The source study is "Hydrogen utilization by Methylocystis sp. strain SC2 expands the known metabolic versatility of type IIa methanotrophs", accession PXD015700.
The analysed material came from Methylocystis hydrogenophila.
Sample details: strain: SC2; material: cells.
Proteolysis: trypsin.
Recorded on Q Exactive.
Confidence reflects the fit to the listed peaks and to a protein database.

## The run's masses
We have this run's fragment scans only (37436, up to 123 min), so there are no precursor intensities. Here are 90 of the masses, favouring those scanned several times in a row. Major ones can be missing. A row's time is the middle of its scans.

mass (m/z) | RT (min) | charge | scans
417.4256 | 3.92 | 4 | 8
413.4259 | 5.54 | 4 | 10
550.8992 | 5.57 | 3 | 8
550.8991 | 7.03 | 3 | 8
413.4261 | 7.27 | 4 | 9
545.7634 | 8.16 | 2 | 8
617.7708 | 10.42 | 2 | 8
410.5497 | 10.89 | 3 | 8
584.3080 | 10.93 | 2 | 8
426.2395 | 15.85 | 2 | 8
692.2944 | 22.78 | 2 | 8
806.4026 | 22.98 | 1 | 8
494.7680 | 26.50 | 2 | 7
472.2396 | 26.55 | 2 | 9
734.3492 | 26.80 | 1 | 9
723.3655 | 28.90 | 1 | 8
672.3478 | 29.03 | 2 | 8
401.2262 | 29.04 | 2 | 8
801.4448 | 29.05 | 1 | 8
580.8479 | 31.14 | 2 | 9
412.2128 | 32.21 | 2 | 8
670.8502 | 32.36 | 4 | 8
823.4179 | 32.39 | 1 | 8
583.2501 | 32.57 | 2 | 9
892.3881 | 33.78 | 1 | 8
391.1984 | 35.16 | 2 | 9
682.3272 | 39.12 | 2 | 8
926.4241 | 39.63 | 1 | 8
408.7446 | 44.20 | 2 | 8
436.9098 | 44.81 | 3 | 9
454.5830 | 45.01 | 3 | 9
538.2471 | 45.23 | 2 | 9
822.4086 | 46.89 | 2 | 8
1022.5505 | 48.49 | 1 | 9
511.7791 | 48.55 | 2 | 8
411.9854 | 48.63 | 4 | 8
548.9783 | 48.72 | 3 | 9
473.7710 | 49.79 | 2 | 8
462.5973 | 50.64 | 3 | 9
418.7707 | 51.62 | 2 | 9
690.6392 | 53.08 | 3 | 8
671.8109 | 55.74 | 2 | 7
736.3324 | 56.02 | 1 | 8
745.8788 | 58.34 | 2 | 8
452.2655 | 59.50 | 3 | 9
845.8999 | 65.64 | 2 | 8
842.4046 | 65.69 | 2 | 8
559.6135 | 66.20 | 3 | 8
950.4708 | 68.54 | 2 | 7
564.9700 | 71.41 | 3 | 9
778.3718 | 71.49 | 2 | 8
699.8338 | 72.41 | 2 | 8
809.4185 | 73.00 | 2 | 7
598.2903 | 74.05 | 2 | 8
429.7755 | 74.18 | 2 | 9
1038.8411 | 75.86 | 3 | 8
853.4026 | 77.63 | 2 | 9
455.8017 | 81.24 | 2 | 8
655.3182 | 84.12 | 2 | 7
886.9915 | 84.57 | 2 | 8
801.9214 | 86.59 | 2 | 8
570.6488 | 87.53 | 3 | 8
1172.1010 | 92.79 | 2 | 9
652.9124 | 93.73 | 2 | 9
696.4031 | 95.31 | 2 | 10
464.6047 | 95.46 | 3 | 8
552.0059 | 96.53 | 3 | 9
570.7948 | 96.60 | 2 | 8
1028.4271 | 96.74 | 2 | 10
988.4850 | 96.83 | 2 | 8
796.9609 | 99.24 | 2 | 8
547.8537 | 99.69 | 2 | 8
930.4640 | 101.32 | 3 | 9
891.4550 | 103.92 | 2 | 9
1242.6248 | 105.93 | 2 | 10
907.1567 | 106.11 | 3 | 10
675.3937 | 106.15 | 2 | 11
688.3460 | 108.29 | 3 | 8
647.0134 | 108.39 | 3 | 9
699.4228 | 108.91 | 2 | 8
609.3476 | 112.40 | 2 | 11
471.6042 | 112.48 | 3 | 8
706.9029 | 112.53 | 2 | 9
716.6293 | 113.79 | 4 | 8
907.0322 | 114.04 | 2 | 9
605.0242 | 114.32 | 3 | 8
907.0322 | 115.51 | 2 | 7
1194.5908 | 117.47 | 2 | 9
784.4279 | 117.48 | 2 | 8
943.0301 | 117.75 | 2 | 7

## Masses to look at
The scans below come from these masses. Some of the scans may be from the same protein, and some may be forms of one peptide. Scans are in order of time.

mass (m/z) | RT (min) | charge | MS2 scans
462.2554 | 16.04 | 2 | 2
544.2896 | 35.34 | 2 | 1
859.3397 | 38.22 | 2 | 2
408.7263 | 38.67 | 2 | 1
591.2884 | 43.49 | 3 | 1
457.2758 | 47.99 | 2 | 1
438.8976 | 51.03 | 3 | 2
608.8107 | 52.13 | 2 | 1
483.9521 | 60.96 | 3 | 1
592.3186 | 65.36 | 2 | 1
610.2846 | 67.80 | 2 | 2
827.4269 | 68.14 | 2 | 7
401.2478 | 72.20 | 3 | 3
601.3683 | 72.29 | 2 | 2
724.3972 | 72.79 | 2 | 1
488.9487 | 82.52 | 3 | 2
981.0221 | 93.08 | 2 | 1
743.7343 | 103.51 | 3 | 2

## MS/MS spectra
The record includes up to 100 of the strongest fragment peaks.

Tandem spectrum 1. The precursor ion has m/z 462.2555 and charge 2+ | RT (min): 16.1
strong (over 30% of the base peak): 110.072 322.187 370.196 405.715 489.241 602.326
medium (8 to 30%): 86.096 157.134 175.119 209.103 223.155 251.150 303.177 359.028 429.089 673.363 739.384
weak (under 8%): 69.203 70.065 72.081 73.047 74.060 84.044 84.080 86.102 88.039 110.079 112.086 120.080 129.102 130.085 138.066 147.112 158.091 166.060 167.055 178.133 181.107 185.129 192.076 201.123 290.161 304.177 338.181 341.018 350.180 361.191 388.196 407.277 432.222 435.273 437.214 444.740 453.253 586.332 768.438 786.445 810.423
Peak labels:
ion	m/z
y6(2+)	370.196
immonium H	110.072
y5	602.326
y4	489.241
b3	322.187
y7(2+)	405.715
immonium L/I	86.096
internal-HL	251.150
internal-HL-CO	223.155
y2	303.177
y6	739.384
internal-AH	209.103
a2	157.134
y1	175.119
b2	185.129
y7	810.423
b3-H2O	304.177
parent-H2O(2+)	453.253
b4	435.273
y1-NH3	158.091
internal-AH-CO	181.107
internal-HLGE	437.214
a4	407.277
immonium R-NH3	112.086
y3	432.222
y6-H2O(2+)	361.191
immonium E-H2O	84.044
Candidates:
1. IAHLGEQR | confident
Protein: Pyruvate kinase (pyk, A0A3G8M4A2, Methylocystis rosea)

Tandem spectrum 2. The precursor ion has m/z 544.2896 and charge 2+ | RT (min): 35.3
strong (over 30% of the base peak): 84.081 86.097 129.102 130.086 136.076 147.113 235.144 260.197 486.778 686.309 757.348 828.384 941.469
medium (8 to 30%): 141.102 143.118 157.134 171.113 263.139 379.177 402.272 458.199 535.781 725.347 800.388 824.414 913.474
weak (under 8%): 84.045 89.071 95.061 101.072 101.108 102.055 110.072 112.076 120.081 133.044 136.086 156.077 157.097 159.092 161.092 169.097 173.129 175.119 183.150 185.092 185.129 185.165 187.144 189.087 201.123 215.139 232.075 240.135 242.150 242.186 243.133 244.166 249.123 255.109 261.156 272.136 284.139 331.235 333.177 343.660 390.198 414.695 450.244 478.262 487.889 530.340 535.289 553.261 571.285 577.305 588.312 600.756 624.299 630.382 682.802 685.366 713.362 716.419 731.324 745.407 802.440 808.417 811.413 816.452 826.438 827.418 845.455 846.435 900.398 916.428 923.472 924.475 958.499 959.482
Peak labels:
ion	m/z
immonium L/I	86.097
y1	147.113
b8	828.384
y1-H2O	129.102
b6	686.309
y1-NH3	130.086
y2	260.197
b9	941.469
y9(2+)	486.778
b7	757.348
immonium K-NH3	84.081
y4	402.272
a9	913.474
a8	800.388
b7(2+)	379.177
b4	458.199
parent-NH3(2+)	535.781
internal-AL-CO	157.134
b2-NH3	255.109
y2-H2O	242.186
y3	331.235
b5	571.285
b6(2+)	343.660
b2	272.136
parent-H2O(2+)	535.289
y8	816.452
immonium K	101.108
y6	630.382
b8(2+)	414.695
y7	745.407
internal-AL	185.129
y9-NH3(2+)	478.262
Candidates:
1. DRADLDAALK | confident
Protein: Pyruvate kinase (pyk, A0A3G8M4A2, Methylocystis rosea)

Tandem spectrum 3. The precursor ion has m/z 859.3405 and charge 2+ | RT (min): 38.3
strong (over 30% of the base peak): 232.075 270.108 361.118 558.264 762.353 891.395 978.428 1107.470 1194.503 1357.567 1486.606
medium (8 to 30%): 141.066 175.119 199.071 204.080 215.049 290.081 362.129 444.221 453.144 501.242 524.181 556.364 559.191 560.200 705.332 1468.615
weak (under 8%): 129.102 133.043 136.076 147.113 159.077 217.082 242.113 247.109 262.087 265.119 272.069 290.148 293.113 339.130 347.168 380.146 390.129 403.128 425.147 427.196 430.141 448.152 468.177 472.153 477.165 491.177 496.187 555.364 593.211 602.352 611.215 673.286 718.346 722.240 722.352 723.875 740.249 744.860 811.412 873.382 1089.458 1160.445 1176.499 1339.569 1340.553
Peak labels:
ion	m/z
y12	1194.503
y10	978.428
b3	361.118
y8	762.353
b2	232.075
y13	1357.567
y6	558.264
y14	1486.606
y11	1107.470
internal-PGD	270.108
y9	891.395
y1	175.119
y4	444.221
a2	204.080
internal-C(+57.02)E	290.081
y5	501.242
y7	705.332
internal-C(+57.02)EY	453.144
internal-SE-H2O	199.071
b4	524.181
y12-H2O	1176.499
y11-H2O	1089.458
a4	496.187
internal-EY-CO	265.119
immonium Y	136.076
y4-NH3	427.196
internal-SE	217.082
internal-EYS	380.146
b6-H2O	722.240
immonium C(cam)	133.043
y9-H2O	873.382
b5	611.215
internal-C(+57.02)E-CO	262.087
b6	740.249
y2	290.148
internal-EY	293.113
y3	347.168
internal-C(+57.02)E-H2O	272.069
Candidates:
1. AC(+57.02)EYSESEGFGGPGDR | confident
Protein: Pyruvate kinase (pyk, A0A3G8M4A2, Methylocystis rosea)

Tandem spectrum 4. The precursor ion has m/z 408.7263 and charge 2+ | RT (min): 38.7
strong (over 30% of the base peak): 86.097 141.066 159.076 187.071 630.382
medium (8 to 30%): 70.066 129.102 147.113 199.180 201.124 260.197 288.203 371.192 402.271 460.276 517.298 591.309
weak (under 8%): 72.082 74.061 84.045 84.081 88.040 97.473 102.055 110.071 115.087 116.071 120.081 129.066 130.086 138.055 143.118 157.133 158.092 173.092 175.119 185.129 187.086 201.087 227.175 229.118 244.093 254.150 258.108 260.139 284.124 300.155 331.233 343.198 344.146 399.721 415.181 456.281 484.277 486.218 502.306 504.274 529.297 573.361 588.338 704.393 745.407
Against scan 2, the neutral mass is about 271.13 Da lighter. Recurring here: that scan's y1, y2, y3, y4, y6 and y7. Moved by the same mass: that scan's b4 to 187.071 (b2 here), b5 to 300.155 (b3 here), b6 to 415.181 (b4 here), b7 to 486.218 (b5 here).
Peak labels:
ion	m/z
immonium L/I	86.097
a2	159.076
y6	630.382
b2	187.071
y5	517.298
y1	147.113
y1-H2O	129.102
y2	260.197
internal-LDAA	371.192
internal-DL-CO	201.124
y4	402.271
internal-DAA	258.108
y7	745.407
internal-DL	229.118
y1-NH3	130.086
b3	300.155
immonium K-NH3	84.081
y3	331.233
b5	486.218
parent-H2O(2+)	399.721
b4	415.181
immonium D	88.040
internal-DLD	344.146
internal-AL-CO	157.133
internal-AL	185.129
Candidates:
1. ADLDAALK | confident
Protein: Pyruvate kinase (pyk, A0A3G8M4A2, Methylocystis rosea)

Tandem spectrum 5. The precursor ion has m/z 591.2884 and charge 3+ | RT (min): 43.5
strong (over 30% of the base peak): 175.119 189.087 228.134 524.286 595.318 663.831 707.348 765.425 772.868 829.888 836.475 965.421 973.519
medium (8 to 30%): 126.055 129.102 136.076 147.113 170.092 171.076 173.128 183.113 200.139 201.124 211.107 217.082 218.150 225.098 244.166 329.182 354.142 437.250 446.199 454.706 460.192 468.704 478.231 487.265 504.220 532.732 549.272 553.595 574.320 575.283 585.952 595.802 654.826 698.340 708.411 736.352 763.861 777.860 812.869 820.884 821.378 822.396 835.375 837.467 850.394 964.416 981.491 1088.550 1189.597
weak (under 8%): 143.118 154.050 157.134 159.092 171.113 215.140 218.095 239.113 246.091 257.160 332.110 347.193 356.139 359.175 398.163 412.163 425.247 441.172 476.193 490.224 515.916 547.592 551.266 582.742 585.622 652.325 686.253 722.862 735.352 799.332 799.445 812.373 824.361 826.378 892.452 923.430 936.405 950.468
Peak labels:
ion	m/z
y7	765.425
y15(2+)	829.888
b2	228.134
y5	595.318
y13(2+)	707.348
y14(2+)	772.868
internal-TD-CO	189.087
y12(2+)	663.831
y4	524.286
y9	973.519
y1	175.119
internal-TD	217.082
y15-NH3(2+)	821.378
y11	1189.597
y10	1088.550
b8(2+)	468.704
y13-H2O(2+)	698.340
b10(2+)	532.732
y12-H2O(2+)	654.826
y15-H2O(2+)	820.884
y15(3+)	553.595
y6	708.411
internal-SH	225.098
b2-NH3	211.107
immonium Y	136.076
y14-H2O(2+)	763.861
a2	200.139
y9(2+)	487.265
b8-NH3(2+)	460.192
internal-HTD	354.142
b9(2+)	504.220
internal-GLAS	329.182
y3	437.250
internal-HT	239.113
internal-NM-CO	218.095
b3	359.175
internal-GL	171.113
internal-SHTD	441.172
internal-NM	246.091
internal-GL-CO	143.118
internal-MSH	356.139
b8	936.405
y2-NH3	257.160
Candidates:
1. INMSHTDHAGLASYVR | confident
Protein: Pyruvate kinase (pyk, A0A3G8M4A2, Methylocystis rosea)

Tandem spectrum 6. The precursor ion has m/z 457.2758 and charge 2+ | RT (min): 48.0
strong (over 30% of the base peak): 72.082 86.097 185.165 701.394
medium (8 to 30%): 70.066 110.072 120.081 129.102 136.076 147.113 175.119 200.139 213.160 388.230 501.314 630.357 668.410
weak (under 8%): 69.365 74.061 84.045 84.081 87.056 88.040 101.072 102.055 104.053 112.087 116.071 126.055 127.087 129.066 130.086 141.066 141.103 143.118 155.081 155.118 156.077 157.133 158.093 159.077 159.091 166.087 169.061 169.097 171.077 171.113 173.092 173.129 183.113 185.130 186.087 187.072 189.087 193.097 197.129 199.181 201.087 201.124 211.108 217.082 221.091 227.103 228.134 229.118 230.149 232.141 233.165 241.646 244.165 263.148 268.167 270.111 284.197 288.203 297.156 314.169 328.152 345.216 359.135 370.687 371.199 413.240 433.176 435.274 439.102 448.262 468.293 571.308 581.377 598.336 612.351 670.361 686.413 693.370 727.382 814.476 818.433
Peak labels:
ion	m/z
immonium L/I	86.097
a2	185.165
immonium V	72.082
y7	701.394
b2	213.160
y5	501.314
y1	175.119
y4	388.230
y6	630.357
internal-AE	201.087
internal-LA	185.130
y8	814.476
internal-AE-CO	173.092
internal-LA-CO	157.133
b3	284.197
immonium E	102.055
immonium E-H2O	84.045
internal-LAE	314.169
internal-IG-CO	143.118
b4	413.240
y1-NH3	158.093
y6-H2O	612.351
internal-IG	171.113
immonium R-NH3	112.087
y2	232.141
Candidates:
1. VLAEIGVGR | confident
Protein: Helix-turn-helix transcriptional regulator (F7D13_15545, A0ABX6EMU9, Methylocystis rosea)

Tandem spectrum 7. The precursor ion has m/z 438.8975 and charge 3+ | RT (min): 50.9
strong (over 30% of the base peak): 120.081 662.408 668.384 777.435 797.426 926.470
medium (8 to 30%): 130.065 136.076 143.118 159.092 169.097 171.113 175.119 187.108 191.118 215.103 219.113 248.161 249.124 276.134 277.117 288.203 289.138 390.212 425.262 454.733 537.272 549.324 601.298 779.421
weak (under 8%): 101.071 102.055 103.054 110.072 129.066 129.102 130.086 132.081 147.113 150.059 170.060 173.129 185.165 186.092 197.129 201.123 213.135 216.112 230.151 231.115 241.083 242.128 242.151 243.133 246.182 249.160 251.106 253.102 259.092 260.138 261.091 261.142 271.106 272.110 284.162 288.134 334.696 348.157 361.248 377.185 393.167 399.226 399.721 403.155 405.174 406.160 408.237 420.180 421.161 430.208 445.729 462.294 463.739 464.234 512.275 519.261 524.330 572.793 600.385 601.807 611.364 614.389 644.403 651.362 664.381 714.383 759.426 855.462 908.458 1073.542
Peak labels:
ion	m/z
immonium F	120.081
y7	797.426
y6	668.384
y8	926.470
b2	171.113
internal-SV	187.108
y8-H2O(2+)	454.733
internal-FE	277.117
internal-FE-CO	249.124
y3	425.262
internal-AF-CO	191.118
y9(2+)	537.272
y1	175.119
y11(2+)	601.298
y2	288.203
internal-SV-H2O	169.097
a2	143.118
y7-H2O(2+)	390.212
internal-GAF	276.134
internal-AF	219.113
y7-H2O	779.421
y5	611.364
y4	524.330
y8(2+)	463.739
y8-H2O	908.458
immonium E	102.055
b3	242.151
immonium H	110.072
y10(2+)	572.793
internal-EE	259.092
internal-GA-CO	101.071
internal-GAFE	405.174
y6(2+)	334.696
y9	1073.542
internal-GA	129.066
y3(2+)	213.135
internal-FEE	406.160
internal-AFE	348.157
y6-NH3	651.362
internal-EE-H2O	241.083
y3-NH3	408.237
Candidates:
1. IGAFEEGSVHLR | confident
Protein: Pyruvate kinase (pyk, A0A3G8M4A2, Methylocystis rosea)

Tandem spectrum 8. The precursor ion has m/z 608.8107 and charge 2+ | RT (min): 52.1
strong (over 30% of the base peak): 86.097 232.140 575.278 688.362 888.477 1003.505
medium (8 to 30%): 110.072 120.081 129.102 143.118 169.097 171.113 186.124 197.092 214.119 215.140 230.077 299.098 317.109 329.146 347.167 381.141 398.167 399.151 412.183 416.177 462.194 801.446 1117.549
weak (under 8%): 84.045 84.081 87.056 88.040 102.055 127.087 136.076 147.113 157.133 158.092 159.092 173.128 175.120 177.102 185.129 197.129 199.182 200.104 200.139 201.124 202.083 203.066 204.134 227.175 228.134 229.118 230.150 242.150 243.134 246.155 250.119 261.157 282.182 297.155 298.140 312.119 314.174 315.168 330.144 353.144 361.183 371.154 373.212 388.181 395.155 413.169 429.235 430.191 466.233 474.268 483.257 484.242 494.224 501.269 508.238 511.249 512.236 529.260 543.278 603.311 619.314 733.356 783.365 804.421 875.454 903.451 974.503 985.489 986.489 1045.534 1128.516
Peak labels:
ion	m/z
y6	688.362
y5	575.278
y9	1003.505
immonium L/I	86.097
y2	232.140
y8	888.477
y7	801.446
b2	214.119
y4	462.194
y3	347.167
b3	329.146
b4-H2O	398.167
y10	1117.549
internal-NDS-H2O	299.098
b2-NH3	197.092
internal-ND	230.077
b4	416.177
a2	186.124
internal-NDS	317.109
b4-NH3	399.151
y1	175.120
b3-NH3	312.119
internal-NDSI	430.191
b5-H2O	511.249
a5	501.269
internal-SI	201.124
internal-ID	229.118
b5-NH3	512.236
b5	529.260
internal-DS	203.066
y1-NH3	158.092
internal-DSIL	429.235
y3-NH3	330.144
internal-IL	227.175
immonium N	87.056
internal-IL-CO	199.182
b9 M+1	986.489
internal-ND-CO	202.083
immonium D	88.040
internal-SI-CO	173.128
a4	388.181
b9	985.489
Candidates:
1. VNDSILIDDGR | confident
Protein: Pyruvate kinase (pyk, A0A3G8M4A2, Methylocystis rosea)
Probably co-isolated: AVAAGLNPM(+15.99)DLK, 2+, precursor 608.32. Ions: y1 147.113, b2 171.113, b3 242.150, y5 619.314, y6 733.356, y9 974.503, y10 1045.534

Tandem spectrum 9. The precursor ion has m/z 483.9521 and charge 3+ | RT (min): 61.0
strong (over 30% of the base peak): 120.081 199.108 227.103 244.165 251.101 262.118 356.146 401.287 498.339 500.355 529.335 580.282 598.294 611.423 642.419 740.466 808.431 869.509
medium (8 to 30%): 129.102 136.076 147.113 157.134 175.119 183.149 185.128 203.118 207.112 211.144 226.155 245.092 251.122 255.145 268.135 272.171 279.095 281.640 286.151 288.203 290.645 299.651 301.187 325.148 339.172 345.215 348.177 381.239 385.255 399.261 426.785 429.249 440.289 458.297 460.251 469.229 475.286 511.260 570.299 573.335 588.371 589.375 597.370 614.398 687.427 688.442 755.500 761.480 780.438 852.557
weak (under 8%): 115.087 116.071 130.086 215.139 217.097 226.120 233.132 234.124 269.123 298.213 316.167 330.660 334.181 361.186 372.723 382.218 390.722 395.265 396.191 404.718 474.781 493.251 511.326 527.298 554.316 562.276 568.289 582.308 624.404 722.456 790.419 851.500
Peak labels:
ion	m/z
y2	244.165
y6	642.419
b5	598.294
y5	529.335
b5-H2O	580.282
b7	808.431
b6-H2O(2+)	339.172
y3	345.215
b6(2+)	348.177
a5	570.299
y1-H2O	129.102
b5(2+)	299.651
y1	147.113
b4	511.260
a7	780.438
y2-H2O	226.155
y4	458.297
b5-H2O(2+)	290.645
y7	755.500
y8	852.557
internal-LALT	399.261
y4-H2O	440.289
b2	286.151
y8(2+)	426.785
b2-NH3	269.123
y5-H2O	511.326
y6-H2O	624.404
internal-ILA	298.213
internal-RPQ	382.218
b4-H2O	493.251
b7(2+)	404.718
y1-NH3	130.086
internal-PILA	395.265
b7-H2O	790.419
Candidates:
1. ERPQSPILALTPK | confident
Protein: Pyruvate kinase (pyk, A0A3G8M4A2, Methylocystis rosea)

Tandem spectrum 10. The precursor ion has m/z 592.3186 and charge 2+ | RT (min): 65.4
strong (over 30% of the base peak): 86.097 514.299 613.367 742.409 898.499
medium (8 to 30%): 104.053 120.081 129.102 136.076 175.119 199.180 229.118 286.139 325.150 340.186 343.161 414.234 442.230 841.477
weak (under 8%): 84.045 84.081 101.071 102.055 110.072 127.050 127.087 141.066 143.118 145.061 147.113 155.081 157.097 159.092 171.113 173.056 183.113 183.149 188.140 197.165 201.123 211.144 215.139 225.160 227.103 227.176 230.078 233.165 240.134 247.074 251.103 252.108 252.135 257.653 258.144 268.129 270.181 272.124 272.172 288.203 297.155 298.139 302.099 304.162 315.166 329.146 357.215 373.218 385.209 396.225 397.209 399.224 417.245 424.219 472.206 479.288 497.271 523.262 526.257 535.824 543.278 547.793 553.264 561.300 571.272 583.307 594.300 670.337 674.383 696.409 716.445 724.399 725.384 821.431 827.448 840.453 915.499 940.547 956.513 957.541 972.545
Peak labels:
ion	m/z
immonium L/I	86.097
y6	742.409
y4	514.299
y8	898.499
y5	613.367
y7	841.477
y1	175.119
b4	343.161
b3	286.139
a5	414.234
internal-GV-CO	129.102
internal-DL	229.118
b5	442.230
b4-H2O	325.150
internal-PLE	340.186
y4-NH3	497.271
internal-GV	157.097
internal-DL-CO	201.123
internal-PL-CO	183.149
internal-LG	171.113
y6-H2O	724.399
a4	315.166
b2	173.056
internal-LGV	270.181
b6	571.272
internal-LGVE	399.224
a3	258.144
b3-H2O	268.129
immonium E-H2O	84.045
internal-LG-CO	143.118
a2	145.061
internal-PL	211.144
immonium E	102.055
internal-DLGV	385.209
y2	304.162
b6-H2O	553.264
b5-H2O	424.219
y6-NH3	725.384
a6	543.278
y3	417.245
b7	670.337
Candidates:
1. GDLGVEVPLER | confident
Protein: Pyruvate kinase (pyk, A0A3G8M4A2, Methylocystis rosea)

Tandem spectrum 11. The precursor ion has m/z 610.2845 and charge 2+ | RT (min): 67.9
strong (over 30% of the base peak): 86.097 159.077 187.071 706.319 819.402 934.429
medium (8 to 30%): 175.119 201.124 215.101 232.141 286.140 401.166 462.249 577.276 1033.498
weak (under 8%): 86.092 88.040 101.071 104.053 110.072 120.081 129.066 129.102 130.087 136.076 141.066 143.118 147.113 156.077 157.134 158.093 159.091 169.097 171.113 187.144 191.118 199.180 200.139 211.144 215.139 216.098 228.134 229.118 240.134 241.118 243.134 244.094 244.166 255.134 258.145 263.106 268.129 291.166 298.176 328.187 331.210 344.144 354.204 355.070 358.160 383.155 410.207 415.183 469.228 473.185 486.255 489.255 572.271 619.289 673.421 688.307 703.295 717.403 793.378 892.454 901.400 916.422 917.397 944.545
Peak labels:
ion	m/z
y8	934.429
b2	187.071
y6	706.319
a2	159.077
y7	819.402
immonium L/I	86.097
y5	577.276
y4	462.249
b4	401.166
b3	286.140
y9	1033.498
y2	232.141
internal-DI-CO	201.124
y1	175.119
internal-VD	215.101
y3	331.210
a3	258.145
y6-H2O	688.307
y8-NH3	917.397
internal-AV	171.113
internal-DI	229.118
internal-IE	243.134
internal-AV-CO	143.118
internal-IE-CO	215.139
y8-H2O	916.422
internal-VDI	328.187
b4-H2O	383.155
a1	88.040
b3-H2O	268.129
internal-DIED	473.185
internal-DIE	358.160
y1-NH3	158.093
immonium M	104.053
y7(2+)	410.207
Candidates:
1. DAVDIEDMVGR | confident
Protein: Pyruvate kinase (pyk, A0A3G8M4A2, Methylocystis rosea)

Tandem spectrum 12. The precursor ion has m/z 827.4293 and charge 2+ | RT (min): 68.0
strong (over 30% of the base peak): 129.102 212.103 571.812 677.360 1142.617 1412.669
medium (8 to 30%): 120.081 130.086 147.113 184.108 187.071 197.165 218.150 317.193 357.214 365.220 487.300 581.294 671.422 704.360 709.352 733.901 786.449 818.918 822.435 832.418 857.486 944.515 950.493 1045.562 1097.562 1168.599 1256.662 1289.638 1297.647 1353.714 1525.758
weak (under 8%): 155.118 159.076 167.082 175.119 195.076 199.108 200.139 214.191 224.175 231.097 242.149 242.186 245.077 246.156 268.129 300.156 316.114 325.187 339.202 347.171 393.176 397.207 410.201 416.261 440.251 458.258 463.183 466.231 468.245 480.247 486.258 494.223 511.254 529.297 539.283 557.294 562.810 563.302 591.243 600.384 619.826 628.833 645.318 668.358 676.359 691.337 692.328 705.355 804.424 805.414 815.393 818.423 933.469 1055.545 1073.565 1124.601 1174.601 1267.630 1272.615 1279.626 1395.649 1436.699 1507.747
Peak labels:
ion	m/z
y12	1142.617
internal-PN	212.103
y14(2+)	677.360
y12(2+)	571.812
y14	1353.714
y10	944.515
y9	857.486
b7	709.352
b2	187.071
parent-NH3(2+) M+1	818.918
y13	1256.662
y15(2+)	733.901
y8	786.449
y11	1045.562
internal-PN-CO	184.108
y7	671.422
y5	487.300
y3	317.193
b3	300.156
y13(2+)	628.833
parent-NH3(2+)	818.423
y6	600.384
internal-PT	199.108
y4	416.261
y14-H2O(2+)	668.358
y1	175.119
b7-NH3	692.328
y12-H2O(2+)	562.810
internal-LPN	325.187
y12-H2O	1124.601
y2	246.156
b4	397.207
a2	159.076
y12-NH3(2+)	563.302
b5-NH3	494.223
y13-H2O(2+)	619.826
internal-AVA	242.149
internal-PNPT	410.201
b7-H2O	691.337
b5	511.254
Candidates:
1. GELPNPTSADAIAVAAR picked at isotope +1 | probable
Protein: Pyruvate kinase (pyk, A0A3G8M4A2, Methylocystis rosea)

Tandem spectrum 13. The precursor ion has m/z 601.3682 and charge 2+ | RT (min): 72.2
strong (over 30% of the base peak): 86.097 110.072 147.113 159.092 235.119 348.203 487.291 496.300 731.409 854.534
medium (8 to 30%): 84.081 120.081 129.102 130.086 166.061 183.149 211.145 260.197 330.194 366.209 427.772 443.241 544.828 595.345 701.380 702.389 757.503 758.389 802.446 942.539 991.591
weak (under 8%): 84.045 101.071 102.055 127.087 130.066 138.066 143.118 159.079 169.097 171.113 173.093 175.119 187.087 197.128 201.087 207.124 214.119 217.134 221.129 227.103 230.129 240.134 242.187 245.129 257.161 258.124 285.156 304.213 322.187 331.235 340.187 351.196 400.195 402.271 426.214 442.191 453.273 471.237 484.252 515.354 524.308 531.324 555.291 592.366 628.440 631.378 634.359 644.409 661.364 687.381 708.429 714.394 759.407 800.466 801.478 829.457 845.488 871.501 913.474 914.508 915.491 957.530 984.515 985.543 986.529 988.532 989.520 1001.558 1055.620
Peak labels:
ion	m/z
y8	854.534
y9(2+)	496.300
immonium H	110.072
immonium L/I	86.097
y9-H2O(2+)	487.291
internal-PH	235.119
b3	348.203
y1	147.113
y8(2+)	427.772
y1-H2O	129.102
b9	942.539
y1-NH3	130.086
y9	991.591
immonium K-NH3	84.081
y2	260.197
y10(2+)	544.828
internal-PEILAA	595.345
a2	183.149
b3-H2O	330.194
b2	211.145
b8	871.501
internal-PE	227.103
y4	402.271
internal-PEI	340.187
internal-PEILA	524.308
y6	628.440
parent-H2O(2+)	592.366
internal-PH-CO	207.124
y3	331.235
b6	687.381
y5	515.354
b10	1055.620
immonium E	102.055
immonium E-H2O	84.045
y2-H2O	242.187
b7	800.466
internal-PEIL	453.273
Candidates:
1. LPHPEILAALK | confident
Protein: Pyruvate kinase (pyk, A0A3G8M4A2, Methylocystis rosea)

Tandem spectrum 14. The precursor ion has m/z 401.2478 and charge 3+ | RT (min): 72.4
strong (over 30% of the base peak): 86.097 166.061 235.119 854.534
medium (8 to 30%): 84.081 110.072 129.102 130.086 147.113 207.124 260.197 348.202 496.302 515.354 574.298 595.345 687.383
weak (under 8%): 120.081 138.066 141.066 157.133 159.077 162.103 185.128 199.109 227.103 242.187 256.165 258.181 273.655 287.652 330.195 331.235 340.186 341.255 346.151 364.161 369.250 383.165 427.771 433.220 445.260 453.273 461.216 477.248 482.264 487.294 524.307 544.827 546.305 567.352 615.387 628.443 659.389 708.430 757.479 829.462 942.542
Same neutral mass as scan 13, in a different charge state and at about the same time. Shared peaks include scan 13's y2, y3, y5, y6, y8, y8(2+), y9(2+) and y10(2+).
Peak labels:
ion	m/z
immonium L/I	86.097
internal-PH	235.119
y8	854.534
immonium H	110.072
y1	147.113
internal-PH-CO	207.124
b5	574.298
y9(2+)	496.302
y2	260.197
b6	687.383
y1-H2O	129.102
y5	515.354
y1-NH3	130.086
internal-PEILAA	595.345
b3	348.202
immonium K-NH3	84.081
y8(2+)	427.771
y3	331.235
y10(2+)	544.827
internal-PEI	340.186
internal-PE	227.103
internal-LAA	256.165
y6	628.443
a6	659.389
internal-HPE	364.161
b3-H2O	330.195
internal-PEILA	524.307
y9-H2O(2+)	487.294
internal-LA	185.128
internal-LA-CO	157.133
internal-HPE-H2O	346.151
y7	757.479
b5(2+)	287.652
internal-PE-CO	199.109
internal-HPEI	477.248
internal-PEIL	453.273
internal-PHPE	461.216
y5(2+)	258.181
internal-ILAA	369.250
b9	942.542
b4	445.260
y2-H2O	242.187
a5	546.305
Candidates:
1. LPHPEILAALK | confident
Protein: Pyruvate kinase (pyk, A0A3G8M4A2, Methylocystis rosea)

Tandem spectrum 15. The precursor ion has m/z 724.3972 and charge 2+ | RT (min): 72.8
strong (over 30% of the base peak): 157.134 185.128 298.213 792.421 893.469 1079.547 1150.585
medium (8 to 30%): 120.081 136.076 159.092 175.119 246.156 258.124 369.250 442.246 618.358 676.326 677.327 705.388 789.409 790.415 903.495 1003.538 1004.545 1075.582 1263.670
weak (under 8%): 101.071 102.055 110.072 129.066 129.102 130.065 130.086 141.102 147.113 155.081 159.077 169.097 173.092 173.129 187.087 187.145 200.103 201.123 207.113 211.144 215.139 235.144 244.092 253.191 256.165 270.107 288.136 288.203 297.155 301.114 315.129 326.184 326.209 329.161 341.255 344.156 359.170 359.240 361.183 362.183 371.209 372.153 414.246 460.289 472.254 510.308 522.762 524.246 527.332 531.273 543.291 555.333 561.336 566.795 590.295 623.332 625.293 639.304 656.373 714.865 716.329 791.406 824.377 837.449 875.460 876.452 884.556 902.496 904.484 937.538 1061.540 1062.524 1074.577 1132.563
Peak labels: nothing assigned
Candidates: none found

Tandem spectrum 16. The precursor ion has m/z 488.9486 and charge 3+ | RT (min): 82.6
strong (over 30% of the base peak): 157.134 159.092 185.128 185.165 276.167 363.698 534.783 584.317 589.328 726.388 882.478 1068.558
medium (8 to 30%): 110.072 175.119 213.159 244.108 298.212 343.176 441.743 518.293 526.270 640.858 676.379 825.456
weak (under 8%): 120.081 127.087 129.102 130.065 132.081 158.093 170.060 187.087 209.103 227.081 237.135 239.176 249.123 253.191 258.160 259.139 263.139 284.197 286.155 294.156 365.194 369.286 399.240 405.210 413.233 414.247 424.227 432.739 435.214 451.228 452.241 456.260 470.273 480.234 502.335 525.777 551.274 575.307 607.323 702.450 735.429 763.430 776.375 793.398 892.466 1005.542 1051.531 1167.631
Peak labels:
ion	m/z
y9(2+)	534.783
b2	185.128
a2	157.134
y6	726.388
y8	882.478
y6(2+)	363.698
y2	276.167
y9	1068.558
y10(2+)	584.317
y5	589.328
immonium W	159.092
internal-LV-CO	185.165
y8(2+)	441.743
y9-NH3(2+)	526.270
y11(2+)	640.858
y4	518.293
b3	298.212
internal-WG	244.108
immonium H	110.072
internal-VWG	343.176
y12(2+)	676.379
internal-LV	213.159
y7	825.456
y1	175.119
y7(2+)	413.233
internal-LVWG	456.260
internal-VW	286.155
y3	405.210
internal-VW-CO	258.160
internal-ALV	284.197
y10	1167.631
internal-HA	209.103
y9-H2O(2+)	525.777
internal-WGVH	480.234
internal-HALE	451.228
internal-GVH	294.156
internal-GVHA	365.194
y8-H2O(2+)	432.739
y2-NH3	259.139
y9-NH3	1051.531
internal-LVW	399.240
y10-H2O(2+)	575.307
y1-NH3	158.093
internal-ALVW	470.273
internal-VH	237.135
Candidates:
1. LALVWGVHALETR | confident
Protein: Pyruvate kinase (pyk, A0A3G8M4A2, Methylocystis rosea)

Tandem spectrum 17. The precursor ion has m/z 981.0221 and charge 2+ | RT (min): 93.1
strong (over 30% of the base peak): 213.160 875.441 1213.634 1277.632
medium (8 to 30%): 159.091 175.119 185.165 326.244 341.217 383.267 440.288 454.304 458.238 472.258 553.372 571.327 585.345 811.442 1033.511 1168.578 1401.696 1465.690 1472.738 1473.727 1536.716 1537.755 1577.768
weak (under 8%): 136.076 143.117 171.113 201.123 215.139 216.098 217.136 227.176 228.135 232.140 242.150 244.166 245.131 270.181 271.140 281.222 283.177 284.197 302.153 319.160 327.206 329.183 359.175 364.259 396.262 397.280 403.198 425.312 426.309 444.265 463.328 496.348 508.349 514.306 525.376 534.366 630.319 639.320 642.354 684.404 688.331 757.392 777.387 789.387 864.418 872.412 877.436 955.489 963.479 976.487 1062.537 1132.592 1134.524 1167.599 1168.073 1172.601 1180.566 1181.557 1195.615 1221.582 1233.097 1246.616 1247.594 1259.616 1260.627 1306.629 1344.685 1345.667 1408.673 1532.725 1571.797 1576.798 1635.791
Peak labels:
ion	m/z
y12	1277.632
y12-CH4SO	1213.634
y8	875.441
b2	213.160
b3	326.244
b6	553.372
y14	1465.690
y8-CH4SO	811.442
y14-CH4SO	1401.696
a2	185.165
y15	1536.716
y1	175.119
y15-CH4SO	1472.738
y10	1033.511
internal-IVAG	341.217
y12(2+)	639.320
b4	425.312
internal-VAGM	359.175
internal-IVA	284.197
y11	1180.566
internal-VAG	228.135
a6	525.376
b7	684.404
y13	1408.673
y9	976.487
internal-IIVA	397.280
y12-H2O(2+)	630.319
b5	496.348
y12-H2O	1259.616
y16	1635.791
internal-PFGT	403.198
y16-CH4SO	1571.797
Candidates:
1. VIIVAGMPFGTPGATNM(+15.99)IR | confident
Protein: Pyruvate kinase (pyk, A0A3G8M4A2, Methylocystis rosea)

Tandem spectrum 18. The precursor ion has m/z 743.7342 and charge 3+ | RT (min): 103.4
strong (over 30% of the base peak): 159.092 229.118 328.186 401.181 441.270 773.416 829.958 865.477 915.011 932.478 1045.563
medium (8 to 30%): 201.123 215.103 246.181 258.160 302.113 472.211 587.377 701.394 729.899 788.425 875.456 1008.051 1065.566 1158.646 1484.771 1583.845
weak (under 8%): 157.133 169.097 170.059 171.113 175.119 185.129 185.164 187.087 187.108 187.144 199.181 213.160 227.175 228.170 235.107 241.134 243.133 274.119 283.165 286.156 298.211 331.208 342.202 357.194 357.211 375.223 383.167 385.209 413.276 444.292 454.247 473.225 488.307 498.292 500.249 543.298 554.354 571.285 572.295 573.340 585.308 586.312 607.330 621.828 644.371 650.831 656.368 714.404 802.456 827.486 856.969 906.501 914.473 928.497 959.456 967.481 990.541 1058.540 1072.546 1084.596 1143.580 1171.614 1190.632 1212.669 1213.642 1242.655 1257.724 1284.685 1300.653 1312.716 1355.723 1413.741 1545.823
Peak labels:
ion	m/z
y15(2+)	865.477
immonium W	159.092
b3	401.181
y13(2+)	773.416
y14(2+)	829.958
y16(2+)	915.011
y2	246.181
internal-WV-CO	258.160
internal-IS	201.123
y17(2+)	1008.051
y5	587.377
b2	215.103
internal-DW	302.113
y12(2+)	729.899
y18(2+)	1065.566
internal-WV	286.156
internal-VL	213.160
y3	375.223
a2	187.108
internal-AI	185.129
internal-AI-CO	157.133
b4	500.249
b5	571.285
y11(2+)	656.368
y8	928.497
internal-VLE	342.202
b3-H2O	383.167
internal-VL-CO	185.164
y4	488.307
internal-DW-CO	274.119
y3-H2O	357.211
y13	1545.823
y9	1084.596
internal-WVA	357.194
internal-VA	171.113
y16-NH3(2+)	906.501
y2-H2O	228.170
internal-SF	235.107
internal-LE	243.133
y15-NH3(2+)	856.969
Candidates:
1. VDWVAISFVQRPEDVLEVK | possible
2. VDWVAISFVQRPEDVIEVK | possible
Leucine and isoleucine cannot be told apart here.
Protein: Pyruvate kinase (pyk, A0A3G8M4A2, Methylocystis rosea)
Probably co-isolated: DIVLIGSSGAELGVR, 2+, precursor 743.42. Ions: y1 175.119, b2 229.118, b3 328.186, y3 331.208, b4 441.270, y4 444.292, b5 554.354, y6 644.371, y7 701.394, y8 788.425, y9 875.456, y10 932.478, y11 1045.563, y12 1158.646

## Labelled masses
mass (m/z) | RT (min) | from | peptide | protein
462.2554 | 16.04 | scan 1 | IAHLGEQR | pyk
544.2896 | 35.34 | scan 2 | DRADLDAALK | pyk
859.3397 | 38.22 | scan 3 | AC(+57.02)EYSESEGFGGPGDR | pyk
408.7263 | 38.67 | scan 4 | ADLDAALK | pyk
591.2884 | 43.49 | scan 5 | INMSHTDHAGLASYVR | pyk
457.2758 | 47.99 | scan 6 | VLAEIGVGR | Helix-turn-helix transcriptional regulator (A0ABX6EMU9)
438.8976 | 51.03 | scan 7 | IGAFEEGSVHLR | pyk
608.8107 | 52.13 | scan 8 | VNDSILIDDGR | pyk
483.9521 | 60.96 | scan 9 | ERPQSPILALTPK | pyk
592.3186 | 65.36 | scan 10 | GDLGVEVPLER | pyk
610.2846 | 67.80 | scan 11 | DAVDIEDMVGR | pyk
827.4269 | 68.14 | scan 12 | GELPNPTSADAIAVAAR picked at isotope +1 | pyk
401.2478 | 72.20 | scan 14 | LPHPEILAALK | pyk
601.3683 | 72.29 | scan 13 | LPHPEILAALK | pyk
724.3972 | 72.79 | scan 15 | unknown | -
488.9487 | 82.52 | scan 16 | LALVWGVHALETR | pyk
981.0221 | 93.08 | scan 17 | VIIVAGMPFGTPGATNM(+15.99)IR | pyk
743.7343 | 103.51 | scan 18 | VDWVAISFVQRPEDVLEVK (I or L uncertain) | pyk

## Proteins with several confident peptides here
- Scans 1, 2, 3, 4, 5, 7, 8, 9, 10, 11, 12, 13, 14, 16, 17 and 18: 15 peptides of Pyruvate kinase (pyk, A0A3G8M4A2, Methylocystis rosea). These scans cover residues 36-51, 77-88, 109-130, 175-184, 187-205, 242-252, 347-363, 390-402 and 409-475 of its 480 residues.